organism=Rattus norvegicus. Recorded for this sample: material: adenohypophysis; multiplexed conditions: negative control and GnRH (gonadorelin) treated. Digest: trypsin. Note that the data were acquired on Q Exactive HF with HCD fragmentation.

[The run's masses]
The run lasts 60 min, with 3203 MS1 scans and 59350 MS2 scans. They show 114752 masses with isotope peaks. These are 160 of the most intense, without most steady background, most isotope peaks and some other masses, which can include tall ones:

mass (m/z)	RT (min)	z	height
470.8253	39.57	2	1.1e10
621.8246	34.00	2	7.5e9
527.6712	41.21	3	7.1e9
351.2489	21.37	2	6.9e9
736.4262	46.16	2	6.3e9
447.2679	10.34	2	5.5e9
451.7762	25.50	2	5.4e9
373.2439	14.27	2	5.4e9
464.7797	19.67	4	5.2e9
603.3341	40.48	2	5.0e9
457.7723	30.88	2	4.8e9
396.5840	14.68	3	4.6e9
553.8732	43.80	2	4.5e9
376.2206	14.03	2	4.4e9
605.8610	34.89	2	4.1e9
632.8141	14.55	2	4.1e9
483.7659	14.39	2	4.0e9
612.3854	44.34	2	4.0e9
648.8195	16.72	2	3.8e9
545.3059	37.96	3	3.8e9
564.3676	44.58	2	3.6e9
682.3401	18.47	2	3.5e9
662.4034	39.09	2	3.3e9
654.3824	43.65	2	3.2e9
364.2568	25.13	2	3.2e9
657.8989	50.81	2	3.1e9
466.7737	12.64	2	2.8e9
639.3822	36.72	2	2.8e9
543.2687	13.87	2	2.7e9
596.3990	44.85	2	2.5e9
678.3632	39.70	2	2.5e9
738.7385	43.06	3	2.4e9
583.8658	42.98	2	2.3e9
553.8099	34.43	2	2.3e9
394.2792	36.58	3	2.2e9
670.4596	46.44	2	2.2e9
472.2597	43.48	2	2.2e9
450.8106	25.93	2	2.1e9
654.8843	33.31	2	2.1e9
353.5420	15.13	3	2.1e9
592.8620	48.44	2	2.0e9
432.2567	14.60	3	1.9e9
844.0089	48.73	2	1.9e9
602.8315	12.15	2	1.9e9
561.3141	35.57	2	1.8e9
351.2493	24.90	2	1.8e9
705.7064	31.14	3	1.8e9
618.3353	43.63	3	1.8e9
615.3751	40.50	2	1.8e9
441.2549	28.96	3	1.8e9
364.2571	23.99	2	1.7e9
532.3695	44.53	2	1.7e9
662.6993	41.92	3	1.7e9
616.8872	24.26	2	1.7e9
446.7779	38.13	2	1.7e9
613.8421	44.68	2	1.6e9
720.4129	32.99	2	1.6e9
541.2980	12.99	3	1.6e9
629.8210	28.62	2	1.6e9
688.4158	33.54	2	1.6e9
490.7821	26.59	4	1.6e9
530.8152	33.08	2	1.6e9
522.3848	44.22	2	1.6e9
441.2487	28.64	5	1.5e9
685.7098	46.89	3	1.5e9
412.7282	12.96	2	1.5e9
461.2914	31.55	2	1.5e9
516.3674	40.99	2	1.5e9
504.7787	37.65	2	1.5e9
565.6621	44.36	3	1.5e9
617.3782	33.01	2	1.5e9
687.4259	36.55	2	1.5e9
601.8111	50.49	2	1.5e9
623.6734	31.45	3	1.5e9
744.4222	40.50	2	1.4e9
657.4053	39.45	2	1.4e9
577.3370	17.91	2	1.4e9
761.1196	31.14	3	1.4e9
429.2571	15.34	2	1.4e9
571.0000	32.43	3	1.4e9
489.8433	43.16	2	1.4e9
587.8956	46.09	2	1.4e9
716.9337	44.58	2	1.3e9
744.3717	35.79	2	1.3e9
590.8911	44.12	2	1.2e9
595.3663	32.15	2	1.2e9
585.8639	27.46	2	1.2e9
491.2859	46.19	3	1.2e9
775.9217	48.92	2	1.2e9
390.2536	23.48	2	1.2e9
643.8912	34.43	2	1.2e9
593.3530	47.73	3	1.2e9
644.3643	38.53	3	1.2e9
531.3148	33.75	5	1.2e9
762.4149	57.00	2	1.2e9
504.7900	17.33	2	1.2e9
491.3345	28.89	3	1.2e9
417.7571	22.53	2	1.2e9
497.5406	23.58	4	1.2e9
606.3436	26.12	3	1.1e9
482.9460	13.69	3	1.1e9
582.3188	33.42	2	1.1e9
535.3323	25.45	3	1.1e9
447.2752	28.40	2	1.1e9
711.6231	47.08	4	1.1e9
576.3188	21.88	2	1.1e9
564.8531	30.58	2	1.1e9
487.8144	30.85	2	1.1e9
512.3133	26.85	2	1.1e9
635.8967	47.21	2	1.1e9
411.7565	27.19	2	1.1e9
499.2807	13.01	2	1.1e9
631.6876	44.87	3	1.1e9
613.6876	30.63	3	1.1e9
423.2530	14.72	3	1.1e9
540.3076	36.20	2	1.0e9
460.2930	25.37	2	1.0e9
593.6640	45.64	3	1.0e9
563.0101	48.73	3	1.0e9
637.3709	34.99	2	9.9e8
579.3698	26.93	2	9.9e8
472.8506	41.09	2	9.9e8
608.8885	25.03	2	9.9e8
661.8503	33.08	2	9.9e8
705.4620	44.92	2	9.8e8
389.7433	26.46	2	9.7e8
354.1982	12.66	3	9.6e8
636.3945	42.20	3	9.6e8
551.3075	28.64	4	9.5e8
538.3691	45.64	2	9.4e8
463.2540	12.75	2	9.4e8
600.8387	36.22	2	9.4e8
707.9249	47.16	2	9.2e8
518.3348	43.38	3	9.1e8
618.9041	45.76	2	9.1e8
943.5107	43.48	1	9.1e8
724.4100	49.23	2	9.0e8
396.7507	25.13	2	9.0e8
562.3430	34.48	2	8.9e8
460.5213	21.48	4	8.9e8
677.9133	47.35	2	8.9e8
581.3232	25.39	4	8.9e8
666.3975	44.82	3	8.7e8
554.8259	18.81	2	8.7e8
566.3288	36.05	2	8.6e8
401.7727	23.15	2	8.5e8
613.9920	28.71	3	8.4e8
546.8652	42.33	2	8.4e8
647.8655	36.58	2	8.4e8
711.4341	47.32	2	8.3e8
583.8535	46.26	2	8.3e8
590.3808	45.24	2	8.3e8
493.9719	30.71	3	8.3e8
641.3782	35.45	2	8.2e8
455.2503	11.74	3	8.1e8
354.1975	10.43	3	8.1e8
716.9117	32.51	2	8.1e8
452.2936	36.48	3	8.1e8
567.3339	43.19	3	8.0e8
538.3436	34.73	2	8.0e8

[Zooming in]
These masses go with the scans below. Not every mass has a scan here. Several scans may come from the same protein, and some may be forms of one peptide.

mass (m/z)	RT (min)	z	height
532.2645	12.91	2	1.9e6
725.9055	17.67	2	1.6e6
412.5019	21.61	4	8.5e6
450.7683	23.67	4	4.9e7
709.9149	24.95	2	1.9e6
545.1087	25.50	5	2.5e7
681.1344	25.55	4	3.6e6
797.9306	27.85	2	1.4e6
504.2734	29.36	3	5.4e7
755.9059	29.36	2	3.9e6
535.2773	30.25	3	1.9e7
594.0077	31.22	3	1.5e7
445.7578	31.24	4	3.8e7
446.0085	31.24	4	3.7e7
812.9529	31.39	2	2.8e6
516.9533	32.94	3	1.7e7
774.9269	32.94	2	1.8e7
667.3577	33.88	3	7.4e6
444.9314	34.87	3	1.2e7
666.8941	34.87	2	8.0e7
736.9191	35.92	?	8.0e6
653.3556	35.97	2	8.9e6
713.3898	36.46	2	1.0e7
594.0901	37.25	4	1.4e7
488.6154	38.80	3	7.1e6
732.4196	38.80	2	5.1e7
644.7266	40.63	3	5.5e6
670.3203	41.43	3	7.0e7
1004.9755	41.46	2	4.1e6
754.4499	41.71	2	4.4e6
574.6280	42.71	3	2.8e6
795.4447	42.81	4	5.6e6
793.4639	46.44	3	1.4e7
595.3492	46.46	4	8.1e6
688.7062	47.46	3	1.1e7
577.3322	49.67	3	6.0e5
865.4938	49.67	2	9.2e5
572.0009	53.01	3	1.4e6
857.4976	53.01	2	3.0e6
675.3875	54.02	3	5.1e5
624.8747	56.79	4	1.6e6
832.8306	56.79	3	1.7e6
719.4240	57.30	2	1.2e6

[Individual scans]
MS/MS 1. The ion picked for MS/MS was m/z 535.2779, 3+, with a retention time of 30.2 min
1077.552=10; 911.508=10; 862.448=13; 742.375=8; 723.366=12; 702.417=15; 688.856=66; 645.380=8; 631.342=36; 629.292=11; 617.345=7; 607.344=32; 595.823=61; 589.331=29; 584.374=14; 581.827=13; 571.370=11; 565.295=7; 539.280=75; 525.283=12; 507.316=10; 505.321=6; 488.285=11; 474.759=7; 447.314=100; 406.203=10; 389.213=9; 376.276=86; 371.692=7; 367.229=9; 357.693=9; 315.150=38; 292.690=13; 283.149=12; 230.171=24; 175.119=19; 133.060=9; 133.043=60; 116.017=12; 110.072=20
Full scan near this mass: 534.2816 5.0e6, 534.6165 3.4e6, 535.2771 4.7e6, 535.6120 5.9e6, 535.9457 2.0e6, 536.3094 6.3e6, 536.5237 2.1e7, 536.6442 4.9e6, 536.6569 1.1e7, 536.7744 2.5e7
What each peak is: 110.072 (Imm-H); 133.043 (Imm-C(cam)); 175.119 (y1); 230.171 (cleaved tag); 315.150 (b3^2); 367.229 (b1); 371.692 (b4^2); 389.213 (y3); 488.285 (y4); 565.295 (b3-CH4SO); 589.331 (y5); 629.292 (b3); 702.417 (y6); 742.375 (b4); 862.448 (y7)
Best hit: [TMT6plex]-HM[Oxidation]DLC[Carbamidomethyl]LTVVDR, 99%

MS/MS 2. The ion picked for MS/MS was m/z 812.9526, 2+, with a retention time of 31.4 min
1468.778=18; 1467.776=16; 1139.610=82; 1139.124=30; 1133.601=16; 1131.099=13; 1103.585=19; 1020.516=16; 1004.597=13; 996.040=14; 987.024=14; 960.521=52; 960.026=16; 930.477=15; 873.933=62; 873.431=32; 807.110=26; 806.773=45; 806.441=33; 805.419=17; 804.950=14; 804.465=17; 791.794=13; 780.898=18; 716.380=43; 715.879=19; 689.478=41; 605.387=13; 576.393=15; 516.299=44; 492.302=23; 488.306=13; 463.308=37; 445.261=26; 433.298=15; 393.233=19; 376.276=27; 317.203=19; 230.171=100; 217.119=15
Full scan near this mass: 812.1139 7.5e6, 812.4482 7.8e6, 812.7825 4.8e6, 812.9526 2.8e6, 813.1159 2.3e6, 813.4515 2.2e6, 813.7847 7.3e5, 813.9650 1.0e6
What each peak is: 230.171 (cleaved tag); 376.276 (y1); 393.233 (b1); 433.298 (y2); 492.302 (b2); 605.387 (b3); 805.419 (y6); 1020.516 (y9); 1133.601 (y10)
Best hit: [TMT6plex]-YVLSGAGGEEGK[TMT6plex], 90%

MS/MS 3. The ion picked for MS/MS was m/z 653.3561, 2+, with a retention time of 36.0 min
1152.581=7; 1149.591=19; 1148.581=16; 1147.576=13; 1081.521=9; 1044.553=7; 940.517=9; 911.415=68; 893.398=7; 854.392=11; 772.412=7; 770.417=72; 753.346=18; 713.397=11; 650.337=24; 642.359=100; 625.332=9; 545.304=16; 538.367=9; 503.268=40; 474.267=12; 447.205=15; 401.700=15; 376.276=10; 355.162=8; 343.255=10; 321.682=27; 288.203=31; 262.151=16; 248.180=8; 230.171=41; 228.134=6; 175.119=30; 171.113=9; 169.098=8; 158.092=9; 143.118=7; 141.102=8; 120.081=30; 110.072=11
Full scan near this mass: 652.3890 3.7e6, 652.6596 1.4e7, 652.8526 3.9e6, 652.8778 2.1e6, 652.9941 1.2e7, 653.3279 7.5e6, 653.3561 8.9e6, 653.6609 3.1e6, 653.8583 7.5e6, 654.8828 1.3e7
What each peak is: 158.092 (y1-NH3); 175.119 (y1); 230.171 (cleaved tag); 262.151 (y2); 343.255 (b1); 1044.553 (b7)
Best hit: [TMT6plex]-LQMALEESR, 90%

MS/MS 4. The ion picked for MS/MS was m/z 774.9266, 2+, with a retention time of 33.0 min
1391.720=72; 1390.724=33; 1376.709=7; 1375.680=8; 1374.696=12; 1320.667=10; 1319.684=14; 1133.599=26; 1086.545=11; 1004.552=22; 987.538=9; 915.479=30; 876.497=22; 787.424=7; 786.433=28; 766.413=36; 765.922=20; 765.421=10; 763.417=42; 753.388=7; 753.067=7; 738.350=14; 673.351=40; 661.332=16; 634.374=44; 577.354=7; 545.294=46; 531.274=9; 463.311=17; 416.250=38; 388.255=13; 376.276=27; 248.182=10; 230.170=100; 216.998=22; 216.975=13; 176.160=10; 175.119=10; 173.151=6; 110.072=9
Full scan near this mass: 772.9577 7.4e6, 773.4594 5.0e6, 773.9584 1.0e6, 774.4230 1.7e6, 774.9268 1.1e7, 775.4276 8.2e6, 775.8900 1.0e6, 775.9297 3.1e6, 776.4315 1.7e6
What each peak is: 230.170 (cleaved tag); 376.276 (y1); 388.255 (a1); 416.250 (b1); 463.311 (y2); 545.294 (b2); 577.354 (y3); 634.374 (y4); 673.351 (b3); 763.417 (y5); 765.922 (precursor-H2O^2); 766.413 (precursor-NH3^2); 786.433 (b4); 876.497 (y6); 915.479 (b5); 987.538 (y7-NH3); 1004.552 (y7); 1086.545 (b7); 1133.599 (y8)
Best hit: [TMT6plex]-WEQIEGNSK[TMT6plex], 99%

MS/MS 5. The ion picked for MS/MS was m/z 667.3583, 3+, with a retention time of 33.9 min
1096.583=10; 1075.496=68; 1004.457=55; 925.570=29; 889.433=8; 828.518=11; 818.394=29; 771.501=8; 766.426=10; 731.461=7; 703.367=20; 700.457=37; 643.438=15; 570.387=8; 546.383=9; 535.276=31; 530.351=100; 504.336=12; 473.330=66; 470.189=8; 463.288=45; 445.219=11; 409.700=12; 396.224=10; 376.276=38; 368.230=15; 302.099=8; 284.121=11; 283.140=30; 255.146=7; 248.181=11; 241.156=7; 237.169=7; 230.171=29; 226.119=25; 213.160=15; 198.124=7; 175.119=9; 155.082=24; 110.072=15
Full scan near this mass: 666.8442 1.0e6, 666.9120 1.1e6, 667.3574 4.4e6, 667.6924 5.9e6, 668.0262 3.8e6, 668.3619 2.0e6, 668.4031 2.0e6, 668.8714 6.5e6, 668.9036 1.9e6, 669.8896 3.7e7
What each peak is: 155.082 (int. PG); 226.119 (int. APG); 230.171 (cleaved tag); 237.169 (y2^2); 283.140 (int. PGAG); 302.099 (int. DAD); 376.276 (y1); 396.224 (int. PGAGL); 463.288 (y8^2); 470.189 (int. PADAD); 473.330 (y2); 530.351 (y3); 535.276 (b3); 643.438 (y4); 700.457 (y5); 703.367 (b5); 771.501 (y6); 818.394 (b6); 828.518 (y7); 889.433 (b7); 925.570 (y8); 1004.457 (b8); 1075.496 (b9)
Best hit: [TMT6plex]-MSSPADADAPGAGLGPK[TMT6plex], 99%

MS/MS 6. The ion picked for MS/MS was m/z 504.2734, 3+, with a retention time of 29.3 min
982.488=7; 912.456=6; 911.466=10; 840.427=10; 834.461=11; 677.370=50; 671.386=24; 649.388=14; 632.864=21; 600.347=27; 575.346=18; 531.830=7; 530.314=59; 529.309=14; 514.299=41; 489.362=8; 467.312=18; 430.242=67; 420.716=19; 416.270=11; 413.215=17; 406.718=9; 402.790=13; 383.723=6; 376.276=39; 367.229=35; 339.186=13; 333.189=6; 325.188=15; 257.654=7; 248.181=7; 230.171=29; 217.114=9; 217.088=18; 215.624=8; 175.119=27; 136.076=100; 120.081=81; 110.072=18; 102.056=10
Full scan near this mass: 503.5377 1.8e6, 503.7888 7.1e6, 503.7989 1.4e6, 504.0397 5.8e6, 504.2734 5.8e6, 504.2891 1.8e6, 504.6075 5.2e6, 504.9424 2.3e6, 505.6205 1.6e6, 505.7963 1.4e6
What each peak is: 110.072 (Imm-H); 120.081 (Imm-F); 136.076 (Imm-Y); 175.119 (y1); 215.624 (y4^2); 230.171 (cleaved tag); 257.654 (b2^2); 333.189 (y3); 339.186 (b3^2); 367.229 (b1); 413.215 (y4-NH3); 420.716 (b4^2); 430.242 (y4); 514.299 (b2); 529.309 (y5); 600.347 (y6); 671.386 (y7); 677.370 (b3); 840.427 (b4); 911.466 (b5); 982.488 (b6)
Best hit: [TMT6plex]-HFYYAAVPSAR, 99%

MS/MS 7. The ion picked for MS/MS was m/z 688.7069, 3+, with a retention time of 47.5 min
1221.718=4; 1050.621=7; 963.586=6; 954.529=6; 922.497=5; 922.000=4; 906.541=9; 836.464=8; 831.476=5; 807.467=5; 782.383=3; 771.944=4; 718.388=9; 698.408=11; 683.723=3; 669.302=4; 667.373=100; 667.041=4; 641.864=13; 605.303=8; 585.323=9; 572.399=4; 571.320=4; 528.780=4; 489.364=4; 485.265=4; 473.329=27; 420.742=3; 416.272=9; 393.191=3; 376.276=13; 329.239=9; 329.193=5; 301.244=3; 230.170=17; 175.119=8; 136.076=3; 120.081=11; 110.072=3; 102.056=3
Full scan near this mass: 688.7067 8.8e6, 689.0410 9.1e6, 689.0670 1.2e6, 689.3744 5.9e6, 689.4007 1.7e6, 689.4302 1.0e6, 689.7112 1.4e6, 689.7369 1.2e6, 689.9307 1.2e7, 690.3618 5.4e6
What each peak is: 102.056 (Imm-E); 120.081 (Imm-F); 175.119 (y1); 230.170 (cleaved tag); 329.193 (y3-CH4SO); 393.191 (y3); 420.742 (b5^2); 485.265 (b6^2); 528.780 (b7^2); 585.323 (b8^2); 605.303 (y5-CH4SO); 641.864 (b9^2); 667.373 (precursor-CH4SO^3); 669.302 (y5); 698.408 (b10^2); 718.388 (y6-CH4SO); 771.944 (b11^2); 782.383 (y6); 831.476 (y7-CH4SO); 836.464 (b12^2)
Best hit: [TMT6plex]-DRPIEESLLLFEAM[Oxidation]R, 99%

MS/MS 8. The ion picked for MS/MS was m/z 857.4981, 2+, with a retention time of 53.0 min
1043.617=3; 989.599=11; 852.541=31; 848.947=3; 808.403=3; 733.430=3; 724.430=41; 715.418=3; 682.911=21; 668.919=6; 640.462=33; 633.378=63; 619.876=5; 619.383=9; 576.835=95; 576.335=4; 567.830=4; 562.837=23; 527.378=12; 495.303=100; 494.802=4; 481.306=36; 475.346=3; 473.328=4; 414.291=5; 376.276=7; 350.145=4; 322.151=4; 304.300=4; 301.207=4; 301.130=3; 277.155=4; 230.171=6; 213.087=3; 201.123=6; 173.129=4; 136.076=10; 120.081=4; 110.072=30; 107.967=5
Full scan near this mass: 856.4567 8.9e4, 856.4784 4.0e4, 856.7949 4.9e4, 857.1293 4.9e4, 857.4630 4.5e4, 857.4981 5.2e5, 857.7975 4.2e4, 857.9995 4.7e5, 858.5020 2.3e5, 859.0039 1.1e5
What each peak is: 110.072 (Imm-H); 136.076 (Imm-Y); 173.129 (int. VT-CO); 201.123 (int. VT); 213.087 (int. PD); 230.171 (cleaved tag); 277.155 (int. YL); 301.130 (int. HY); 301.207 (b1); 350.145 (int. PDH); 414.291 (b2); 495.303 (b7^2); 527.378 (b3); 567.830 (b8-H2O^2); 576.835 (b8^2); 633.378 (b9^2); 640.462 (b4); 682.911 (b10^2); 724.430 (b11-H2O^2); 733.430 (b11^2); 852.541 (b6); 989.599 (b7)
Best hit: [TMT6plex]-ALLLPDHYLVTVM, 99%

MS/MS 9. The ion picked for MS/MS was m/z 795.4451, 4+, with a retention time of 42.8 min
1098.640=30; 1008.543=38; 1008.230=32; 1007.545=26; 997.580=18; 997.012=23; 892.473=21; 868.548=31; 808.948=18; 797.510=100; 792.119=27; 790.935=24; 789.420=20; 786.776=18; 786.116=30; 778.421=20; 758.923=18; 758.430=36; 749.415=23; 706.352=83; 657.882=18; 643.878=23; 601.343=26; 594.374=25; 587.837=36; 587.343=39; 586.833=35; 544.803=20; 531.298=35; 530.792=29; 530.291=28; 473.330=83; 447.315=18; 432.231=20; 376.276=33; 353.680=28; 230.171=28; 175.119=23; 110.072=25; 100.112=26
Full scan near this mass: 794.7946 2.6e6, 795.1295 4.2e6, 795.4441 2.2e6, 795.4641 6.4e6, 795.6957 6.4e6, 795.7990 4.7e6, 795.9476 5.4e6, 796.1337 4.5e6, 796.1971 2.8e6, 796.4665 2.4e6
What each peak is: 175.119 (y1); 230.171 (cleaved tag); 353.680 (y6^2); 594.374 (b7^2); 706.352 (y6); 758.430 (b17^3); 790.935 (precursor-H2O^4); 792.119 (b18^3)
Best hit: [TMT6plex]-K[TMT6plex]VSVTVDYIRPASPATETVPAFSER, 60%; or none of these, 40%

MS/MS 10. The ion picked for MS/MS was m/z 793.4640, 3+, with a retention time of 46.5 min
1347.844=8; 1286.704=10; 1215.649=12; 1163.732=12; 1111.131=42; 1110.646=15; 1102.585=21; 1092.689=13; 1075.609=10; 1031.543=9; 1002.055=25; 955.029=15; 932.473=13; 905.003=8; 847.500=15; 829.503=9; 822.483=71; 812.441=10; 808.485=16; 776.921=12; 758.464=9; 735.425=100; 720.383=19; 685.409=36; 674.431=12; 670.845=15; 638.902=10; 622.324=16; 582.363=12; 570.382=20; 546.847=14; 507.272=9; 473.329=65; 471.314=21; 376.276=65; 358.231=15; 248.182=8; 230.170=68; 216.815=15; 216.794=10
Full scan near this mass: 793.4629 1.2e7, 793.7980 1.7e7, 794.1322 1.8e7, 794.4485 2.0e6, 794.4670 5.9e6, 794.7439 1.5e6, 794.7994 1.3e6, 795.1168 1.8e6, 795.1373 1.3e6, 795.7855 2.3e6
What each peak is: 230.170 (cleaved tag); 358.231 (b2); 376.276 (y1); 471.314 (b3); 546.847 (y5^2); 570.382 (b4); 582.363 (y6^2); 638.902 (y7^2); 674.431 (y8^2); 685.409 (b5); 735.425 (y4); 758.464 (y10-H2O^2); 822.483 (b12^2); 847.500 (y11^2); 905.003 (y12^2); 932.473 (b7); 1002.055 (b15^2); 1031.543 (b8); 1092.689 (y5); 1102.585 (b9); 1163.732 (y6); 1215.649 (b10); 1286.704 (b11); 1347.844 (y8)
Best hit: [TMT6plex]-GALVDC[Carbamidomethyl]SVALAK[TMT6plex]PFDK[TMT6plex], 99%

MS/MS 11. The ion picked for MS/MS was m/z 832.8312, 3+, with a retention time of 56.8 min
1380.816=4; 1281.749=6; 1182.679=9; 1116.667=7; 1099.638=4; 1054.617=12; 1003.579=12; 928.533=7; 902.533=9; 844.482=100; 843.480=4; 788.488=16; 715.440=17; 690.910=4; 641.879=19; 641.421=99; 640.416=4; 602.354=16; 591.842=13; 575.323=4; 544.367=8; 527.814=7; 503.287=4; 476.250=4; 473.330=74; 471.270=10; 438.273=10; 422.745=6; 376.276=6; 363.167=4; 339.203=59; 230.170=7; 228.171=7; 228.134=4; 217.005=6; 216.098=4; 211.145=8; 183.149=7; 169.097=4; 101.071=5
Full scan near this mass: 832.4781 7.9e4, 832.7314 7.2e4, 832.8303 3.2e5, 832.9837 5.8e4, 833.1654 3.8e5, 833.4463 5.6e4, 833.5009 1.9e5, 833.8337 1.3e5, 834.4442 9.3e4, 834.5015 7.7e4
What each peak is: 101.071 (Imm-Q); 169.097 (int. PA); 183.149 (int. PL-CO); 211.145 (int. PL); 216.098 (int. TN); 228.134 (int. QV); 230.170 (cleaved tag); 339.203 (int. PLQ); 363.167 (int. TNF); 376.276 (y1); 438.273 (int. PLQV); 473.330 (y2); 476.250 (int. ITNF); 503.287 (b3); 544.367 (y3); 602.354 (b4); 641.421 (y4); 715.440 (b5); 788.488 (y5); 844.482 (b6); 902.533 (y6); 1003.579 (y7); 1054.617 (b8); 1099.638 (y8-NH3); 1116.667 (y8); 1182.679 (b9); 1281.749 (b10); 1380.816 (b11)
Best hit: [TMT6plex]-AMAVLEPLQVVITNFPAPK[TMT6plex], 99%

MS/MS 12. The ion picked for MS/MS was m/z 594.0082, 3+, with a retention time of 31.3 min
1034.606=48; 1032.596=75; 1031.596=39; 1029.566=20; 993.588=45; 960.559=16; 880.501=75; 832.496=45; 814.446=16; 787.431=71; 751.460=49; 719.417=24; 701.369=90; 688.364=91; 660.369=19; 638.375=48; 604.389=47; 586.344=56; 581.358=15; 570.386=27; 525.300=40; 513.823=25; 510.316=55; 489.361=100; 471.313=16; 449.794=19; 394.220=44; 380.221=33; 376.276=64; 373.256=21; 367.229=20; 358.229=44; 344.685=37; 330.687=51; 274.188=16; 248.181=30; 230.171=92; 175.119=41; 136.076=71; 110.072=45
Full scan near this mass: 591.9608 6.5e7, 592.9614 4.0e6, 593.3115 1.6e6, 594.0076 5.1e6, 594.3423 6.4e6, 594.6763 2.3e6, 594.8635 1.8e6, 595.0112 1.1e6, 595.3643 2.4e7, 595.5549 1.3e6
What each peak is: 110.072 (Imm-H); 136.076 (Imm-Y); 175.119 (y1); 230.171 (cleaved tag); 274.188 (y2); 344.685 (b4^2); 367.229 (b1); 373.256 (y3); 394.220 (b5^2); 510.316 (y4); 525.300 (b3); 638.375 (y5); 660.369 (a4); 688.364 (b4); 751.460 (y6); 787.431 (b5); 880.501 (y7); 993.588 (y8); 1029.566 (b7)
Best hit: [TMT6plex]-HTGYVIELQHVVR, 99%

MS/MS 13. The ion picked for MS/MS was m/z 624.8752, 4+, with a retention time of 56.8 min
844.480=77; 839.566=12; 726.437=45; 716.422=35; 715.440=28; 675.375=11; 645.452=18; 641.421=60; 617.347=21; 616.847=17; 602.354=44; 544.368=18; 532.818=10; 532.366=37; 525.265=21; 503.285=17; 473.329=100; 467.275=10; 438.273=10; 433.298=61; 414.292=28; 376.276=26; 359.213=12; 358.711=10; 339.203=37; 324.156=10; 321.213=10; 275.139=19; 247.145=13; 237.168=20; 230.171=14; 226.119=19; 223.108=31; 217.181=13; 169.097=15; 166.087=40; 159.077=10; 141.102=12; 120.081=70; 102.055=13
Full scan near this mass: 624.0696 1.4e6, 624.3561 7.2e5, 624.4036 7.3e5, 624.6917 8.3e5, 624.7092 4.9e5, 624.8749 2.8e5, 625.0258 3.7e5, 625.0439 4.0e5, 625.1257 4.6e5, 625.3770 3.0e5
Same neutral mass as scan 11, at another charge and at about the same time. Recurring here: that scan's b3, b4, b5, b6, y1, y2, y3 and y4.
What each peak is: 102.055 (Imm-E); 120.081 (Imm-F); 141.102 (int. PA-CO); 169.097 (int. PA); 230.171 (cleaved tag); 237.168 (y2^2); 321.213 (y4^2); 339.203 (int. PLQ); 376.276 (y1); 438.273 (int. PLQV); 473.329 (y2); 503.285 (b3); 544.368 (y3); 602.354 (b4); 641.421 (y4); 715.440 (b5); 844.480 (b6)
Best hit: [TMT6plex]-AMAVLEPLQVVITNFPAPK[TMT6plex], 90%

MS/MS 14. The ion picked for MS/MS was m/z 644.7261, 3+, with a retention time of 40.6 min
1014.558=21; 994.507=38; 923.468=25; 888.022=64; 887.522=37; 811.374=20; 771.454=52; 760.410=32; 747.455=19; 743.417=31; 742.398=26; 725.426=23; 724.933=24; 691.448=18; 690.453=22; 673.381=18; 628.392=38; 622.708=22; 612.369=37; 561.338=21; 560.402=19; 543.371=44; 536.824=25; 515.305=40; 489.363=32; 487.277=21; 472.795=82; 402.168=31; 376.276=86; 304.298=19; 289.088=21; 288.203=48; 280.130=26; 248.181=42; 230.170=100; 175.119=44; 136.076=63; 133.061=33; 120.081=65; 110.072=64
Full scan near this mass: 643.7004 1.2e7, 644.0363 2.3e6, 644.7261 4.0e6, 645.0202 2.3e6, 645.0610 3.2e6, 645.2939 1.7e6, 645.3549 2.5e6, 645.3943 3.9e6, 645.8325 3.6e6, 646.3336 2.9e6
What each peak is: 230.170 (cleaved tag); 376.276 (y1); 472.795 (b4^2); 489.363 (y2); 536.824 (b5^2)
Best hit: [TMT6plex]-ELK[TMT6plex]DQIEELK[TMT6plex], 99%

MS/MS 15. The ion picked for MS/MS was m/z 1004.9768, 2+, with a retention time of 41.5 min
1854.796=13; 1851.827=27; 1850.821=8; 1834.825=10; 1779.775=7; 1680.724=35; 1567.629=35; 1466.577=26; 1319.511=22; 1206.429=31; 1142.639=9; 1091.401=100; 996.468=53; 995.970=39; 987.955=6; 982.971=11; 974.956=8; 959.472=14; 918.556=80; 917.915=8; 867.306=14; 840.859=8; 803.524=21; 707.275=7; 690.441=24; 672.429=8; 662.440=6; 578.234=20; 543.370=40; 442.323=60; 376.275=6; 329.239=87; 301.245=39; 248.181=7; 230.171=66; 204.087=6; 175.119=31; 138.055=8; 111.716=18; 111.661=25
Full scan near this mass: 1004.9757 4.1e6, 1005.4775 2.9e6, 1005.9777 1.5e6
What each peak is: 175.119 (y1); 230.171 (cleaved tag); 301.245 (a1); 329.239 (b1); 442.323 (b2); 543.370 (b3); 578.234 (y4); 662.440 (a4); 672.429 (b4-H2O); 690.441 (b4); 707.275 (y5); 803.524 (b5); 840.859 (y13^2); 867.306 (y6); 917.915 (b13^2); 918.556 (b6); 995.970 (precursor-H2O^2); 996.468 (precursor-NH3^2); 1091.401 (y8); 1142.639 (b8); 1206.429 (y9); 1319.511 (y10); 1466.577 (y11); 1567.629 (y12); 1680.724 (y13); 1834.825 (b13)
Best hit: [TMT6plex]-VLTFLDSHC[Carbamidomethyl]EC[Carbamidomethyl]NER, 99%

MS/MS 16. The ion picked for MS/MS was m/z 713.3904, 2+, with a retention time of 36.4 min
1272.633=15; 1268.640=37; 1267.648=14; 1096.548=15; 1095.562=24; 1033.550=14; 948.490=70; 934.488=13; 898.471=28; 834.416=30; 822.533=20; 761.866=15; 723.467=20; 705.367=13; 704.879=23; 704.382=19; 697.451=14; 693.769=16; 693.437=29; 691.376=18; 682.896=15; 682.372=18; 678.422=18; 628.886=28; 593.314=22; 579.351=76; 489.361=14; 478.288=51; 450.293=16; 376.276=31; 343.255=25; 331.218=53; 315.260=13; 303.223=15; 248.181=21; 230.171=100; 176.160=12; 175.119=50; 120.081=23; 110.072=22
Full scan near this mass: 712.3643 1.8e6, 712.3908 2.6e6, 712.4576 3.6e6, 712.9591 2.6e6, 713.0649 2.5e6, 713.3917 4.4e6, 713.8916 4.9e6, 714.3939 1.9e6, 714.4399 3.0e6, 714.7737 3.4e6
What each peak is: 120.081 (Imm-F); 175.119 (y1); 230.171 (cleaved tag); 303.223 (a1); 331.218 (b1); 450.293 (a2); 478.288 (b2); 704.382 (precursor-H2O^2); 704.879 (precursor-NH3^2); 834.416 (y9-NH3); 934.488 (b8); 948.490 (y10); 1033.550 (b9); 1095.562 (y11)
Best hit: [TMT6plex]-TFPGGSGTVFAR, 80%; or none of these, 20%

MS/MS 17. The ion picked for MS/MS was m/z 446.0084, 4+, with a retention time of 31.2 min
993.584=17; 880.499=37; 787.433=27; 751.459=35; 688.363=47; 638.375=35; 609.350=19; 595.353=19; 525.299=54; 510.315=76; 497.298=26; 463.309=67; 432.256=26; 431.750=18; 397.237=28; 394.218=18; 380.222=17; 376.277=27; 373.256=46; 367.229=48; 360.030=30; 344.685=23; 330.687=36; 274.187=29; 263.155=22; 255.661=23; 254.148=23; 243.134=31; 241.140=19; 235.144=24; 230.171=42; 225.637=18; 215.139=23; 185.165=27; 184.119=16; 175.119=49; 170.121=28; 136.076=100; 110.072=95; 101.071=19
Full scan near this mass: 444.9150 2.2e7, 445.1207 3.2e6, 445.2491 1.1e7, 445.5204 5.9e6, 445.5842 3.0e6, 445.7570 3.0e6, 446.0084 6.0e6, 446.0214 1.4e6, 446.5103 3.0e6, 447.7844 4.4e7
What each peak is: 101.071 (Imm-Q); 110.072 (Imm-H); 136.076 (Imm-Y); 175.119 (y1); 184.119 (b1^2); 215.139 (int. IE-CO); 225.637 (b2-H2O^2); 230.171 (cleaved tag); 243.134 (int. IE); 254.148 (b3-H2O^2); 255.661 (y4^2); 263.155 (b3^2); 274.187 (y2); 344.685 (b4^2); 367.229 (b1); 373.256 (y3); 394.218 (b5^2); 431.750 (y7-H2O^2); 432.256 (y7-H2O^2 iso1); 497.298 (y8^2); 510.315 (y4); 525.299 (b3); 638.375 (y5); 688.363 (b4); 751.459 (y6); 787.433 (b5); 880.499 (y7); 993.584 (y8)
Best hit: [TMT6plex]-HTGYVIELQHVVR with an M+1 precursor, 99%

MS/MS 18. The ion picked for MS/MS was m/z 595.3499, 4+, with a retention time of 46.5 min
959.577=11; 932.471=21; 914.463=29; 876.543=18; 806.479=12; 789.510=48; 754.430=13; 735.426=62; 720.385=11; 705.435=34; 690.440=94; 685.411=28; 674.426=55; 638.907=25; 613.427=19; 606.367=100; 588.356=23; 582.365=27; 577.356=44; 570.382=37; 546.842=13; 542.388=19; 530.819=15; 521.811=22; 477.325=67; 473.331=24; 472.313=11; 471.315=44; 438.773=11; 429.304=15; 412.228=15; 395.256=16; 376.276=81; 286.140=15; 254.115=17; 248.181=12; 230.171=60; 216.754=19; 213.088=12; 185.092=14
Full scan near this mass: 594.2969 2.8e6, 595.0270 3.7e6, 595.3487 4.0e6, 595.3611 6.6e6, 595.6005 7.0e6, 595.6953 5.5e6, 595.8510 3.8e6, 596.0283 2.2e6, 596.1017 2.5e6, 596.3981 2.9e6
The same neutral mass as scan 10, at another charge and at about the same time. Shared peaks include that scan's b5, b7, y1, y4, y5^2, y6^2, y7^2 and y8^2.
What each peak is: 230.171 (cleaved tag); 376.276 (y1); 471.315 (b3); 542.388 (a4); 546.842 (y5^2); 570.382 (b4); 582.365 (y6^2); 613.427 (int. ALAK[TMT6plex]); 638.907 (y7^2); 674.426 (y8^2); 685.411 (b5); 735.426 (y4); 914.463 (b7-H2O); 932.471 (b7)
Best hit: [TMT6plex]-GALVDC[Carbamidomethyl]SVALAK[TMT6plex]PFDK[TMT6plex], 99%

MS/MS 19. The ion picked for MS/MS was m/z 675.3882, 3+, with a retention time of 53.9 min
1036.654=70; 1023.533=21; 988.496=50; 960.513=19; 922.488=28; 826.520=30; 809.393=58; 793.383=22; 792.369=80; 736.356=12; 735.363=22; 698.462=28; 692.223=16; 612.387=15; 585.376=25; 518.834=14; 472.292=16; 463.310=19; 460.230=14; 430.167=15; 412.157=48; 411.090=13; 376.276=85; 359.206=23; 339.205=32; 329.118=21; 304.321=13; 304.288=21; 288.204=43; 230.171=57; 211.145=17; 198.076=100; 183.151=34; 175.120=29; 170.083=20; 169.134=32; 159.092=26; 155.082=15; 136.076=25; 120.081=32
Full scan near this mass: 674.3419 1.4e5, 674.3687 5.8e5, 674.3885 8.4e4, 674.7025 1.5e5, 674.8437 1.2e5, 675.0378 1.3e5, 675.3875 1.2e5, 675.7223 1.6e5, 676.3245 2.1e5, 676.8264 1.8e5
What each peak is: 120.081 (Imm-F); 175.120 (y1); 230.171 (cleaved tag); 339.205 (int. PLQ); 359.206 (y3); 460.230 (b2); 472.292 (y4); 518.834 (y9^2); 585.376 (y5); 698.462 (y6); 735.363 (b4); 792.369 (b5); 826.520 (y7); 988.496 (b7); 1036.654 (y9)
Best hit: [TMT6plex]-DDFQGPVPLQLLLSPR, 99%

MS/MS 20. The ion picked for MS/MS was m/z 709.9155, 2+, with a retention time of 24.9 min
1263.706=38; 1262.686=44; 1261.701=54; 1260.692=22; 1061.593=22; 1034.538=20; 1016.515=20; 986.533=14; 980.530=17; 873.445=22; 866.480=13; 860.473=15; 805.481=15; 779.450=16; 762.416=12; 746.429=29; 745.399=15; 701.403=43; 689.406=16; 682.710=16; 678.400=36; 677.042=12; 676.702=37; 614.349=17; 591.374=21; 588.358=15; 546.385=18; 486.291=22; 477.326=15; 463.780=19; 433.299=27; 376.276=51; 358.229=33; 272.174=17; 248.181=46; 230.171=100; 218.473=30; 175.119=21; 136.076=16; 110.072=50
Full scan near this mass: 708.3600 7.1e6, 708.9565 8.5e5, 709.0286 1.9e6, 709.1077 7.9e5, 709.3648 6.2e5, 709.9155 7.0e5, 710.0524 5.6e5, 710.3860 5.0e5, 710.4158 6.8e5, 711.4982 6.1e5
What each peak is: 230.171 (cleaved tag); 358.229 (b1); 376.276 (y1); 433.299 (y2); 486.291 (b2); 546.385 (y3); 614.349 (b3); 701.403 (precursor-NH3^2); 745.399 (b4); 805.481 (y5); 873.445 (b5); 986.533 (b6); 1061.593 (y7)
Best hit: [TMT6plex]-QQQMQLGK[TMT6plex], 99%
Another precursor seems to contribute: [TMT6plex]-GLSTTGNSSLNSTSNTK[TMT6plex], 3+, precursor 709.72. Ions: 477.326 (y2); 588.358 (b4); 678.400 (y4); 689.406 (b5); 746.429 (b6); 779.450 (y5); 860.473 (b7); 866.480 (y6); 980.530 (y7); 1034.538 (b9)

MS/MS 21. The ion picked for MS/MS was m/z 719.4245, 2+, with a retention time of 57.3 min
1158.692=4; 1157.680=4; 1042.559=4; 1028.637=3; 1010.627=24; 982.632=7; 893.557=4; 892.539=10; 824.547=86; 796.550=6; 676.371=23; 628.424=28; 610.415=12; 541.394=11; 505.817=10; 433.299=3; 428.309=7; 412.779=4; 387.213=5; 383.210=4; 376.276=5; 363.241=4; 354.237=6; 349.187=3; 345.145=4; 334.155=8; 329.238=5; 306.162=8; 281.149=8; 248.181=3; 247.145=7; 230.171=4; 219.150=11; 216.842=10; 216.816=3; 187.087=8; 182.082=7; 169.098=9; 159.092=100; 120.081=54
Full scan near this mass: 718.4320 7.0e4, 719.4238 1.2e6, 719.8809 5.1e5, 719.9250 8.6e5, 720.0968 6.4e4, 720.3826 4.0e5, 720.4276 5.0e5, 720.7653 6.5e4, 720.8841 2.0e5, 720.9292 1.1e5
What each peak is: 120.081 (Imm-F); 159.092 (Imm-W); 182.082 (y1); 219.150 (int. FV-CO); 230.171 (cleaved tag); 247.145 (int. FV); 281.149 (y2); 306.162 (int. WF-CO); 329.238 (b1); 334.155 (int. WF); 383.210 (int. PVW); 428.309 (b2); 541.394 (b3); 610.415 (b4-H2O); 628.424 (b4); 796.550 (a6); 824.547 (b6); 982.632 (a7); 1010.627 (b7); 1157.680 (b8); 1158.692 (b8 iso1)
Best hit: [TMT6plex]-VVLSPVWFVY, 99%

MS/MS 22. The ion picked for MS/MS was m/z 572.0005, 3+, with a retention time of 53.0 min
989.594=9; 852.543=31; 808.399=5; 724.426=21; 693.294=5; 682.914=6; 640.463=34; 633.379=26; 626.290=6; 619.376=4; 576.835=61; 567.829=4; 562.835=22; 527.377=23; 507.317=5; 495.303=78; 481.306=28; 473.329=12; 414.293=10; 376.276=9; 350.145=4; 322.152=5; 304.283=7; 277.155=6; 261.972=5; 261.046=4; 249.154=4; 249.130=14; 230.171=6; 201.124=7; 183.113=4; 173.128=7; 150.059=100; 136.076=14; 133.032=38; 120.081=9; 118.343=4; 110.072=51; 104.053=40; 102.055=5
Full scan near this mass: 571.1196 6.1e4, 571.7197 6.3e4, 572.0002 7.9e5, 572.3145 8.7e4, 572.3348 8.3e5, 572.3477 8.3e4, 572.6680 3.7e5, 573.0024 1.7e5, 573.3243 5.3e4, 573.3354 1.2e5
Same neutral mass as scan 8, in a different charge state and at about the same time. Recurring here: scan 8's b3, b4, b6, b7, b7^2, b8^2, b9^2 and b10^2.
What each peak is: 104.053 (Imm-M); 110.072 (Imm-H); 136.076 (Imm-Y); 150.059 (y1); 173.128 (int. VT-CO); 183.113 (int. VT-H2O); 201.124 (int. VT); 230.171 (cleaved tag); 249.130 (y2); 277.155 (int. YL); 350.145 (int. PDH); 414.293 (b2); 495.303 (b7^2); 527.377 (b3); 567.829 (b8-H2O^2); 576.835 (b8^2); 633.379 (b9^2); 640.463 (b4); 682.914 (b10^2); 724.426 (b11-H2O^2); 852.543 (b6); 989.594 (b7)
Best hit: [TMT6plex]-ALLLPDHYLVTVM, 99%

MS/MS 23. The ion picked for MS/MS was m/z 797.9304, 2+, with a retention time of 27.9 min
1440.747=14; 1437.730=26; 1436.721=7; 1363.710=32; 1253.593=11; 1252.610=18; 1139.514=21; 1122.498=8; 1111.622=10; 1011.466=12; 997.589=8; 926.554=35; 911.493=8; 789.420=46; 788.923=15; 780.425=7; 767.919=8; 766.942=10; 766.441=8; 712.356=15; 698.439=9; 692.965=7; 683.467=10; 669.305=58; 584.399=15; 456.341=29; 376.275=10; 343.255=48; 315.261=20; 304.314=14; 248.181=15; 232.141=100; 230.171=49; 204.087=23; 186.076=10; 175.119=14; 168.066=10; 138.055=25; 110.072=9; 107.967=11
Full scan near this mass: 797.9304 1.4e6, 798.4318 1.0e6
What each peak is: 110.072 (Imm-H); 175.119 (y1); 230.171 (cleaved tag); 232.141 (y2); 315.261 (a1); 343.255 (b1); 456.341 (b2); 584.399 (b3); 669.305 (y6); 698.439 (b4); 788.923 (precursor-H2O^2); 789.420 (precursor-NH3^2); 926.554 (b6); 997.589 (b7); 1011.466 (y9); 1111.622 (b8); 1122.498 (y10-NH3); 1139.514 (y10); 1252.610 (y11); 1363.710 (b10)
Best hit: [TMT6plex]-LIQNLDANHDGR, 99%

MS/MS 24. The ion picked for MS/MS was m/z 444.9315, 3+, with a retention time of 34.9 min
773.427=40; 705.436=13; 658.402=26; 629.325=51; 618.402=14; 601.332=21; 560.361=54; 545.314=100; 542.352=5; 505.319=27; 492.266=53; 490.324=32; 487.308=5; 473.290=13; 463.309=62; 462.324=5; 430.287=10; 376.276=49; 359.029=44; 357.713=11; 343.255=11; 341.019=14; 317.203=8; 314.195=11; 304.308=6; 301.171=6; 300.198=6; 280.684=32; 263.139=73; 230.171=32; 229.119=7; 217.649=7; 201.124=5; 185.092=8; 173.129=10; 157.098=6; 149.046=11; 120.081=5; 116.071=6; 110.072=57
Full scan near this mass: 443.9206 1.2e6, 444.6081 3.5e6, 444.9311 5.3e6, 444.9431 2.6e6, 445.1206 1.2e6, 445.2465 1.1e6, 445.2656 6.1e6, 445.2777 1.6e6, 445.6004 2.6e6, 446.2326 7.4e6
What each peak is: 157.098 (int. PS-CO); 185.092 (int. PS); 201.124 (int. LD-CO); 229.119 (int. LD); 230.171 (cleaved tag); 280.684 (y3^2); 317.203 (b1); 376.276 (y1); 430.287 (b2); 463.309 (y2); 542.352 (y3-H2O); 545.314 (b3); 560.361 (y3); 658.402 (b4); 773.427 (b5)
Best hit: [TMT6plex]-SLDLDPSK[TMT6plex], 99%

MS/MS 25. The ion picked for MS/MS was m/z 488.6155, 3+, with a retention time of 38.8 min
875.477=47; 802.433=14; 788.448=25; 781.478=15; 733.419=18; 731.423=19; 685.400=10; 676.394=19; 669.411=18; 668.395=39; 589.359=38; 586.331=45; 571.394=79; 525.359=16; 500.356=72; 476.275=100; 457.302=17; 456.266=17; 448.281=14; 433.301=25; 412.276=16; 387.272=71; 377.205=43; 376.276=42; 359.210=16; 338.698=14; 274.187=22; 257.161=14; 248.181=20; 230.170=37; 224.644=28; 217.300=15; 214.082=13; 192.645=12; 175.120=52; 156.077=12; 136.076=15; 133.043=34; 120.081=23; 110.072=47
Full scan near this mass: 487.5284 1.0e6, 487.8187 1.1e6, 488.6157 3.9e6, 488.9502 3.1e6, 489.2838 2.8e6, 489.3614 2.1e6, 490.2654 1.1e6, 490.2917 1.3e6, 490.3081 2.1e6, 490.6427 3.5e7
What each peak is: 133.043 (Imm-C(cam)); 175.120 (y1); 230.170 (cleaved tag); 257.161 (y2-NH3); 274.187 (y2); 377.205 (b1); 387.272 (y3); 412.276 (b2-CH4SO); 448.281 (a2); 476.275 (b2); 500.356 (y4); 525.359 (b3-CH4SO); 571.394 (y5); 589.359 (b3); 669.411 (b5-CH4SO); 676.394 (b4); 731.423 (y6); 733.419 (b5); 788.448 (y7); 875.477 (y8)
Best hit: [TMT6plex]-M[Oxidation]VLSGC[Carbamidomethyl]AIIVR, 99%
Another precursor seems to contribute: [TMT6plex]-GLGPNLVGVAPSR, 3+, precursor 489.30. Ions: 586.331 (y6); 668.395 (b5); 685.400 (y7); 781.478 (b6)

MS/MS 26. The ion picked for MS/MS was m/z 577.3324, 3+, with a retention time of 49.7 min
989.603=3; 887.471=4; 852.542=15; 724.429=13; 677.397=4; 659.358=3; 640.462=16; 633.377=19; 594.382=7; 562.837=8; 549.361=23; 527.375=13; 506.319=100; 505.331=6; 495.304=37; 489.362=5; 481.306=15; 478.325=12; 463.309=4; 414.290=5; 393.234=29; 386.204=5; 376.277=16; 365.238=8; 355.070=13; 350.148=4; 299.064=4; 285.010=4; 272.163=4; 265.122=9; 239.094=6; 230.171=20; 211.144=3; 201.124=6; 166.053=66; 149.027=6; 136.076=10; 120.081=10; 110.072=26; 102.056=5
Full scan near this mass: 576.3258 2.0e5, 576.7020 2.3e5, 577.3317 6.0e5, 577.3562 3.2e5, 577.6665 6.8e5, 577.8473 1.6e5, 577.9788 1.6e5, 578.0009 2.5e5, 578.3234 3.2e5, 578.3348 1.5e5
Compared with scan 8, the neutral mass is about 15.99 Da heavier. Shared peaks include scan 8's b2, b3, b4, b6, b7, b7^2 and b9^2.
What each peak is: 102.056 (y1-CH4SO); 110.072 (Imm-H); 136.076 (Imm-Y); 166.053 (y1); 201.124 (y2-CH4SO); 211.144 (int. LP); 230.171 (cleaved tag); 265.122 (y2); 350.148 (int. PDH); 414.290 (b2); 495.304 (b7^2); 527.375 (b3); 633.377 (b9^2); 640.462 (b4); 724.429 (b11-H2O^2); 852.542 (b6); 989.603 (b7)
Best hit: [TMT6plex]-ALLLPDHYLVTVM[Oxidation], 99%

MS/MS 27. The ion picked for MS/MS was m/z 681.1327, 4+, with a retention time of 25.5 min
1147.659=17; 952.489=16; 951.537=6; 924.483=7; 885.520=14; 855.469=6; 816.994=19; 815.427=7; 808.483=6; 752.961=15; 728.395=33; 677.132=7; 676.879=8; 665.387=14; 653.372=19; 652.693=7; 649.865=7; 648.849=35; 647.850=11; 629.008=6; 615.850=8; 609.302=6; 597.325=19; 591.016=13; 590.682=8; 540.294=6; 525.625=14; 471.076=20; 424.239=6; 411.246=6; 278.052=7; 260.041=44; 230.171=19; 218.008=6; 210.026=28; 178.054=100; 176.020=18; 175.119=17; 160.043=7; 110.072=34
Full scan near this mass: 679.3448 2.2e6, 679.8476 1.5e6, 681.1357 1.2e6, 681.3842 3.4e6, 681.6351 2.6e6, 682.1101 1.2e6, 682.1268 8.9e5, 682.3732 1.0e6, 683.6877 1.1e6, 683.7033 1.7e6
What each peak is: 110.072 (Imm-H); 175.119 (y1); 230.171 (cleaved tag); 411.246 (y3); 525.625 (b9^3); 540.294 (y4); 590.682 (y13^3); 591.016 (y13^3 iso1); 609.302 (b8^2); 629.008 (b12^3); 652.693 (b13^3); 653.372 (y5); 665.387 (y15^3); 676.879 (precursor-NH3^4); 677.132 (precursor-NH3^4 iso1); 728.395 (b4); 752.961 (y11^2); 808.483 (y12-NH3^2); 815.427 (b5); 816.994 (y12^2); 885.520 (y13^2); 951.537 (y8); 952.489 (b6); 1147.659 (y10)
Best hit: [TMT6plex]-HFVDSHHQK[TMT6plex]PVNAIIEHVR, 99%

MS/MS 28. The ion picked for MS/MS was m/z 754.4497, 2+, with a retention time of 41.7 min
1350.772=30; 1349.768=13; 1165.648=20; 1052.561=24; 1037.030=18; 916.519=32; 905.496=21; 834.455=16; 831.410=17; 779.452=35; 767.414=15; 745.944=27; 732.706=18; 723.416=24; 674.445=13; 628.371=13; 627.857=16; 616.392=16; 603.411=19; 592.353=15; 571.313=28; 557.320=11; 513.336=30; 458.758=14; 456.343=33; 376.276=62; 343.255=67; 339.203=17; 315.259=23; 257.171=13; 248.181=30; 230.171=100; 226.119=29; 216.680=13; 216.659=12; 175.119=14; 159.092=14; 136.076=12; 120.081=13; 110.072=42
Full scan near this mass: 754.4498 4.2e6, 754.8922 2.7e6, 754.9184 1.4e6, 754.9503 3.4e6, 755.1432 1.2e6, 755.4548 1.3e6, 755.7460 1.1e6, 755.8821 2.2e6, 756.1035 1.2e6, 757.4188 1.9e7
What each peak is: 120.081 (Imm-F); 230.171 (cleaved tag); 315.259 (a1); 343.255 (b1); 376.276 (y1); 456.343 (b2); 592.353 (y3); 603.411 (b3); 674.445 (b4); 745.944 (precursor-NH3^2); 834.455 (y5); 905.496 (y6); 1052.561 (y7); 1165.648 (y8)
Best hit: [TMT6plex]-LLFANQSEK[TMT6plex], 99%

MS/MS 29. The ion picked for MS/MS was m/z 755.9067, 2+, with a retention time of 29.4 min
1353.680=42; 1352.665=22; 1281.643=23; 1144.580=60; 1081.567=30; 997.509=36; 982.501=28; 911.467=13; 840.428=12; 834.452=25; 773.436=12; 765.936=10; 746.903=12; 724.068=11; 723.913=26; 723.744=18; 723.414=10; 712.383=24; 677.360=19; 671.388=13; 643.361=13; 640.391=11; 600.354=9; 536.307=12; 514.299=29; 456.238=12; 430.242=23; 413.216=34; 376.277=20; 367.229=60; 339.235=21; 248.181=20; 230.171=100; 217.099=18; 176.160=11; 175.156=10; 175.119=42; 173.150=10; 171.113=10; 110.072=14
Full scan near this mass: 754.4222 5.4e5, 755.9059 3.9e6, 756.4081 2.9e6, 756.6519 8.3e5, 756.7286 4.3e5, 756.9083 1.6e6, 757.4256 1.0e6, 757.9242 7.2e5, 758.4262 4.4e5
The same neutral mass as scan 6, in a different charge state and at about the same time. Recurring here: that scan's b3, b4, b5, b6, y1, y4, y6 and y7.
What each peak is: 110.072 (Imm-H); 171.113 (int. AV); 175.119 (y1); 230.171 (cleaved tag); 339.235 (a1); 367.229 (b1); 413.216 (y4-NH3); 430.242 (y4); 456.238 (b5^2); 514.299 (b2); 600.354 (y6); 671.388 (y7); 677.360 (b3); 746.903 (precursor-H2O^2); 834.452 (y8); 840.428 (b4); 911.467 (b5); 982.501 (b6); 997.509 (y9); 1081.567 (b7); 1144.580 (y10)
Best hit: [TMT6plex]-HFYYAAVPSAR, 99%

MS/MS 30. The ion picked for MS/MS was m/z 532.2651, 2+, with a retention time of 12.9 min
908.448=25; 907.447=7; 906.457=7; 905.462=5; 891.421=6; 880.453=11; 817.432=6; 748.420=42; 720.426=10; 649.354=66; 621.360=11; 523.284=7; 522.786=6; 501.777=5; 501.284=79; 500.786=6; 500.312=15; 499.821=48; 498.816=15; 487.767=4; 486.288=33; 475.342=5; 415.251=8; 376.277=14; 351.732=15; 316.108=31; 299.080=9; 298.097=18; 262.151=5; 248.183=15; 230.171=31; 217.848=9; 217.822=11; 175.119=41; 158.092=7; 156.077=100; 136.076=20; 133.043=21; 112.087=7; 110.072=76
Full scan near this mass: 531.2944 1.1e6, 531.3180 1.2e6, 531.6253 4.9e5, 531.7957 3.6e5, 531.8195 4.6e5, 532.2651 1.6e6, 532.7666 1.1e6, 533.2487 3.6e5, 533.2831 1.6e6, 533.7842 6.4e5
What each peak is: 110.072 (Imm-H); 133.043 (Imm-C(cam)); 136.076 (Imm-Y); 156.077 (y1); 230.171 (cleaved tag); 298.097 (y2-H2O); 316.108 (y2); 415.251 (b2); 486.288 (b3); 621.360 (a4); 649.354 (b4); 720.426 (a5); 748.420 (b5); 880.453 (a6); 891.421 (b6-NH3); 908.448 (b6)
Best hit: [TMT6plex]-GQAYVC[Carbamidomethyl]H, 95%

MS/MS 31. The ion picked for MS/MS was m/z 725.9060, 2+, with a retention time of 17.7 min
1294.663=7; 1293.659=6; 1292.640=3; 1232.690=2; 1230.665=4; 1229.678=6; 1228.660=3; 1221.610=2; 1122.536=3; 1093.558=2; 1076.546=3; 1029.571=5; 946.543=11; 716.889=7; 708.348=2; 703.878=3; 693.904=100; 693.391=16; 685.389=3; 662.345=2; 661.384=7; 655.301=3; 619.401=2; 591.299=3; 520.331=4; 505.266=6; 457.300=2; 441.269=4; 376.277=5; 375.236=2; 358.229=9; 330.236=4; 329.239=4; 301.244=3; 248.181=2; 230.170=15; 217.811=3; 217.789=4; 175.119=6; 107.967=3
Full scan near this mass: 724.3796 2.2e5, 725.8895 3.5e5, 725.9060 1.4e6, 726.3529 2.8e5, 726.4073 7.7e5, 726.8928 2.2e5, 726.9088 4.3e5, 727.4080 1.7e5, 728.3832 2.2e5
What each peak is: 230.170 (cleaved tag); 330.236 (a1); 358.229 (b1); 376.277 (y1); 441.269 (b2-CH4SO); 505.266 (b2); 520.331 (y3); 619.401 (y4); 693.904 (precursor-CH4SO^2); 946.543 (y7); 1076.546 (y8-NH3)
Best hit: [TMT6plex]-QM[Oxidation]PTEVGSK[TMT6plex], 99%

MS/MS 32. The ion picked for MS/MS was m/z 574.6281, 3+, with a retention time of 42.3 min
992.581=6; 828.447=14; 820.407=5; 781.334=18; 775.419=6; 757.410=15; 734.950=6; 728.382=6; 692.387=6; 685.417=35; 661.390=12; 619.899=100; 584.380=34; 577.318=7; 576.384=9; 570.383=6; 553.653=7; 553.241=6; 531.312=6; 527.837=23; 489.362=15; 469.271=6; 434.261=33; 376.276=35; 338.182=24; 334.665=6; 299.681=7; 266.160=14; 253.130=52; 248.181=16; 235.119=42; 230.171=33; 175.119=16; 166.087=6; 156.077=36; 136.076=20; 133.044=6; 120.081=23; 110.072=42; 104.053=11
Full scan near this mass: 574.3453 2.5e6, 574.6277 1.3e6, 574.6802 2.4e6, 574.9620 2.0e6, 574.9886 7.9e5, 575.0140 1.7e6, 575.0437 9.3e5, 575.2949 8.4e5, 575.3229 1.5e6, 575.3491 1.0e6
What each peak is: 120.081 (Imm-F); 133.044 (Imm-C(cam)); 175.119 (y1); 230.171 (cleaved tag); 434.261 (b2); 531.312 (b3); 757.410 (b5); 828.447 (b6)
Best hit: [TMT6plex]-GFPPEAINNFC[Carbamidomethyl]AR, 99%

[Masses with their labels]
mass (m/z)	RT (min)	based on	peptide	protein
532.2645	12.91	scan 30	[TMT6plex]-GQAYVC[Carbamidomethyl]H	Qars1
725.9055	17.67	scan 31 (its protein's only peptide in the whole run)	[TMT6plex]-QM[Oxidation]PTEVGSK[TMT6plex]	Fundc2 (rests on one peptide)
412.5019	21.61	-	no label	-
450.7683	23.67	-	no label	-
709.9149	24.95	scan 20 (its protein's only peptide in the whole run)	[TMT6plex]-QQQMQLGK[TMT6plex]	Hdac5 (rests on one peptide)
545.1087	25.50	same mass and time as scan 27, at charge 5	[TMT6plex]-HFVDSHHQK[TMT6plex]PVNAIIEHVR	Snd1
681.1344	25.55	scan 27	[TMT6plex]-HFVDSHHQK[TMT6plex]PVNAIIEHVR	Snd1
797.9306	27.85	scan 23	[TMT6plex]-LIQNLDANHDGR	S100a16
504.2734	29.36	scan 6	[TMT6plex]-HFYYAAVPSAR	Galnt2
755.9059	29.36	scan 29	[TMT6plex]-HFYYAAVPSAR	Galnt2
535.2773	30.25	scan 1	[TMT6plex]-HM[Oxidation]DLC[Carbamidomethyl]LTVVDR	Galnt2
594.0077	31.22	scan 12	[TMT6plex]-HTGYVIELQHVVR	Qars1
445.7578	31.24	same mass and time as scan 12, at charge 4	[TMT6plex]-HTGYVIELQHVVR	Qars1
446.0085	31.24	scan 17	[TMT6plex]-HTGYVIELQHVVR with an M+1 precursor	Qars1
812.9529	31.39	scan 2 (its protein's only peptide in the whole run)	[TMT6plex]-YVLSGAGGEEGK[TMT6plex]	Dennd3 (rests on one peptide)
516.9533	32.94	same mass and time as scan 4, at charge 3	[TMT6plex]-WEQIEGNSK[TMT6plex]	Galnt2
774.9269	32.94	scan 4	[TMT6plex]-WEQIEGNSK[TMT6plex]	Galnt2
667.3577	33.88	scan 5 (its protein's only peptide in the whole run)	[TMT6plex]-MSSPADADAPGAGLGPK[TMT6plex]	Vav2 (rests on one peptide)
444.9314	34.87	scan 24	[TMT6plex]-SLDLDPSK[TMT6plex]	Acaa2
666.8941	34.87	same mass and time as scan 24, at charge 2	[TMT6plex]-SLDLDPSK[TMT6plex]	Acaa2
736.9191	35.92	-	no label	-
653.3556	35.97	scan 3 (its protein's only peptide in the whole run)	[TMT6plex]-LQMALEESR	Epn2 (rests on one peptide)
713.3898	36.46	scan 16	[TMT6plex]-TFPGGSGTVFAR (uncertain)	Galnt2, if the peptide is right
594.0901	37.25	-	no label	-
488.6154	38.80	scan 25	[TMT6plex]-M[Oxidation]VLSGC[Carbamidomethyl]AIIVR	Snd1
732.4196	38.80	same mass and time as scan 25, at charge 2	[TMT6plex]-M[Oxidation]VLSGC[Carbamidomethyl]AIIVR	Snd1
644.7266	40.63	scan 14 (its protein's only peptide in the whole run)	[TMT6plex]-ELK[TMT6plex]DQIEELK[TMT6plex]	Evi5l (rests on one peptide)
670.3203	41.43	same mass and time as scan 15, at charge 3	[TMT6plex]-VLTFLDSHC[Carbamidomethyl]EC[Carbamidomethyl]NER	Galnt2
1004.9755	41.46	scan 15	[TMT6plex]-VLTFLDSHC[Carbamidomethyl]EC[Carbamidomethyl]NER	Galnt2
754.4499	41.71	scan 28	[TMT6plex]-LLFANQSEK[TMT6plex]	Cyb5r3
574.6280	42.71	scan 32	[TMT6plex]-GFPPEAINNFC[Carbamidomethyl]AR	Qars1
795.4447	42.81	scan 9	[TMT6plex]-K[TMT6plex]VSVTVDYIRPASPATETVPAFSER (uncertain)	Snd1, if the peptide is right
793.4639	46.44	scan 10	[TMT6plex]-GALVDC[Carbamidomethyl]SVALAK[TMT6plex]PFDK[TMT6plex]	Qars1
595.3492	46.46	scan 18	[TMT6plex]-GALVDC[Carbamidomethyl]SVALAK[TMT6plex]PFDK[TMT6plex]	Qars1
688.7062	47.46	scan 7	[TMT6plex]-DRPIEESLLLFEAM[Oxidation]R	Qars1
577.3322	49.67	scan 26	[TMT6plex]-ALLLPDHYLVTVM[Oxidation]	Snd1
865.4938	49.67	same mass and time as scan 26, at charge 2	[TMT6plex]-ALLLPDHYLVTVM[Oxidation]	Snd1
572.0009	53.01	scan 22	[TMT6plex]-ALLLPDHYLVTVM	Snd1
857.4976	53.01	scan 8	[TMT6plex]-ALLLPDHYLVTVM	Snd1
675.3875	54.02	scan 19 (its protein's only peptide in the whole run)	[TMT6plex]-DDFQGPVPLQLLLSPR	Cdan1 (rests on one peptide)
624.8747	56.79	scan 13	[TMT6plex]-AMAVLEPLQVVITNFPAPK[TMT6plex]	Qars1
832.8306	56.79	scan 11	[TMT6plex]-AMAVLEPLQVVITNFPAPK[TMT6plex]	Qars1
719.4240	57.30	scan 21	[TMT6plex]-VVLSPVWFVY	Cyb5r3

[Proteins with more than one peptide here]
- Scans 1, 4, 6, 15 and 29: 4 peptides of Polypeptide N-acetylgalactosaminyltransferase (Galnt2, D3ZFD2). These scans cover residues 296-309, 471-481, 569-579 and 599-607 of its 648 residues. Scan 16 may belong here too.
- Scans 7, 10, 11, 12, 13, 17, 18, 30 and 32: 6 peptides of Glutamine--tRNA ligase (Qars1, Q66H61). These scans cover residues 353-359, 377-391, 526-538, 568-586, 640-652 and 725-740 of its 775 residues.
- Scans 8, 22, 25, 26 and 27: 3 peptides of Staphylococcal nuclease domain-containing protein 1 (Snd1, Q66X93). These scans cover residues 25-35, 184-202 and 209-221 of its 909 residues. Scan 9 may belong here too.
- Scans 21 and 28: 2 peptides of NADH-cytochrome b5 reductase 3 (Cyb5r3, P20070). These scans cover residues 11-20 and 206-214 of its 301 residues.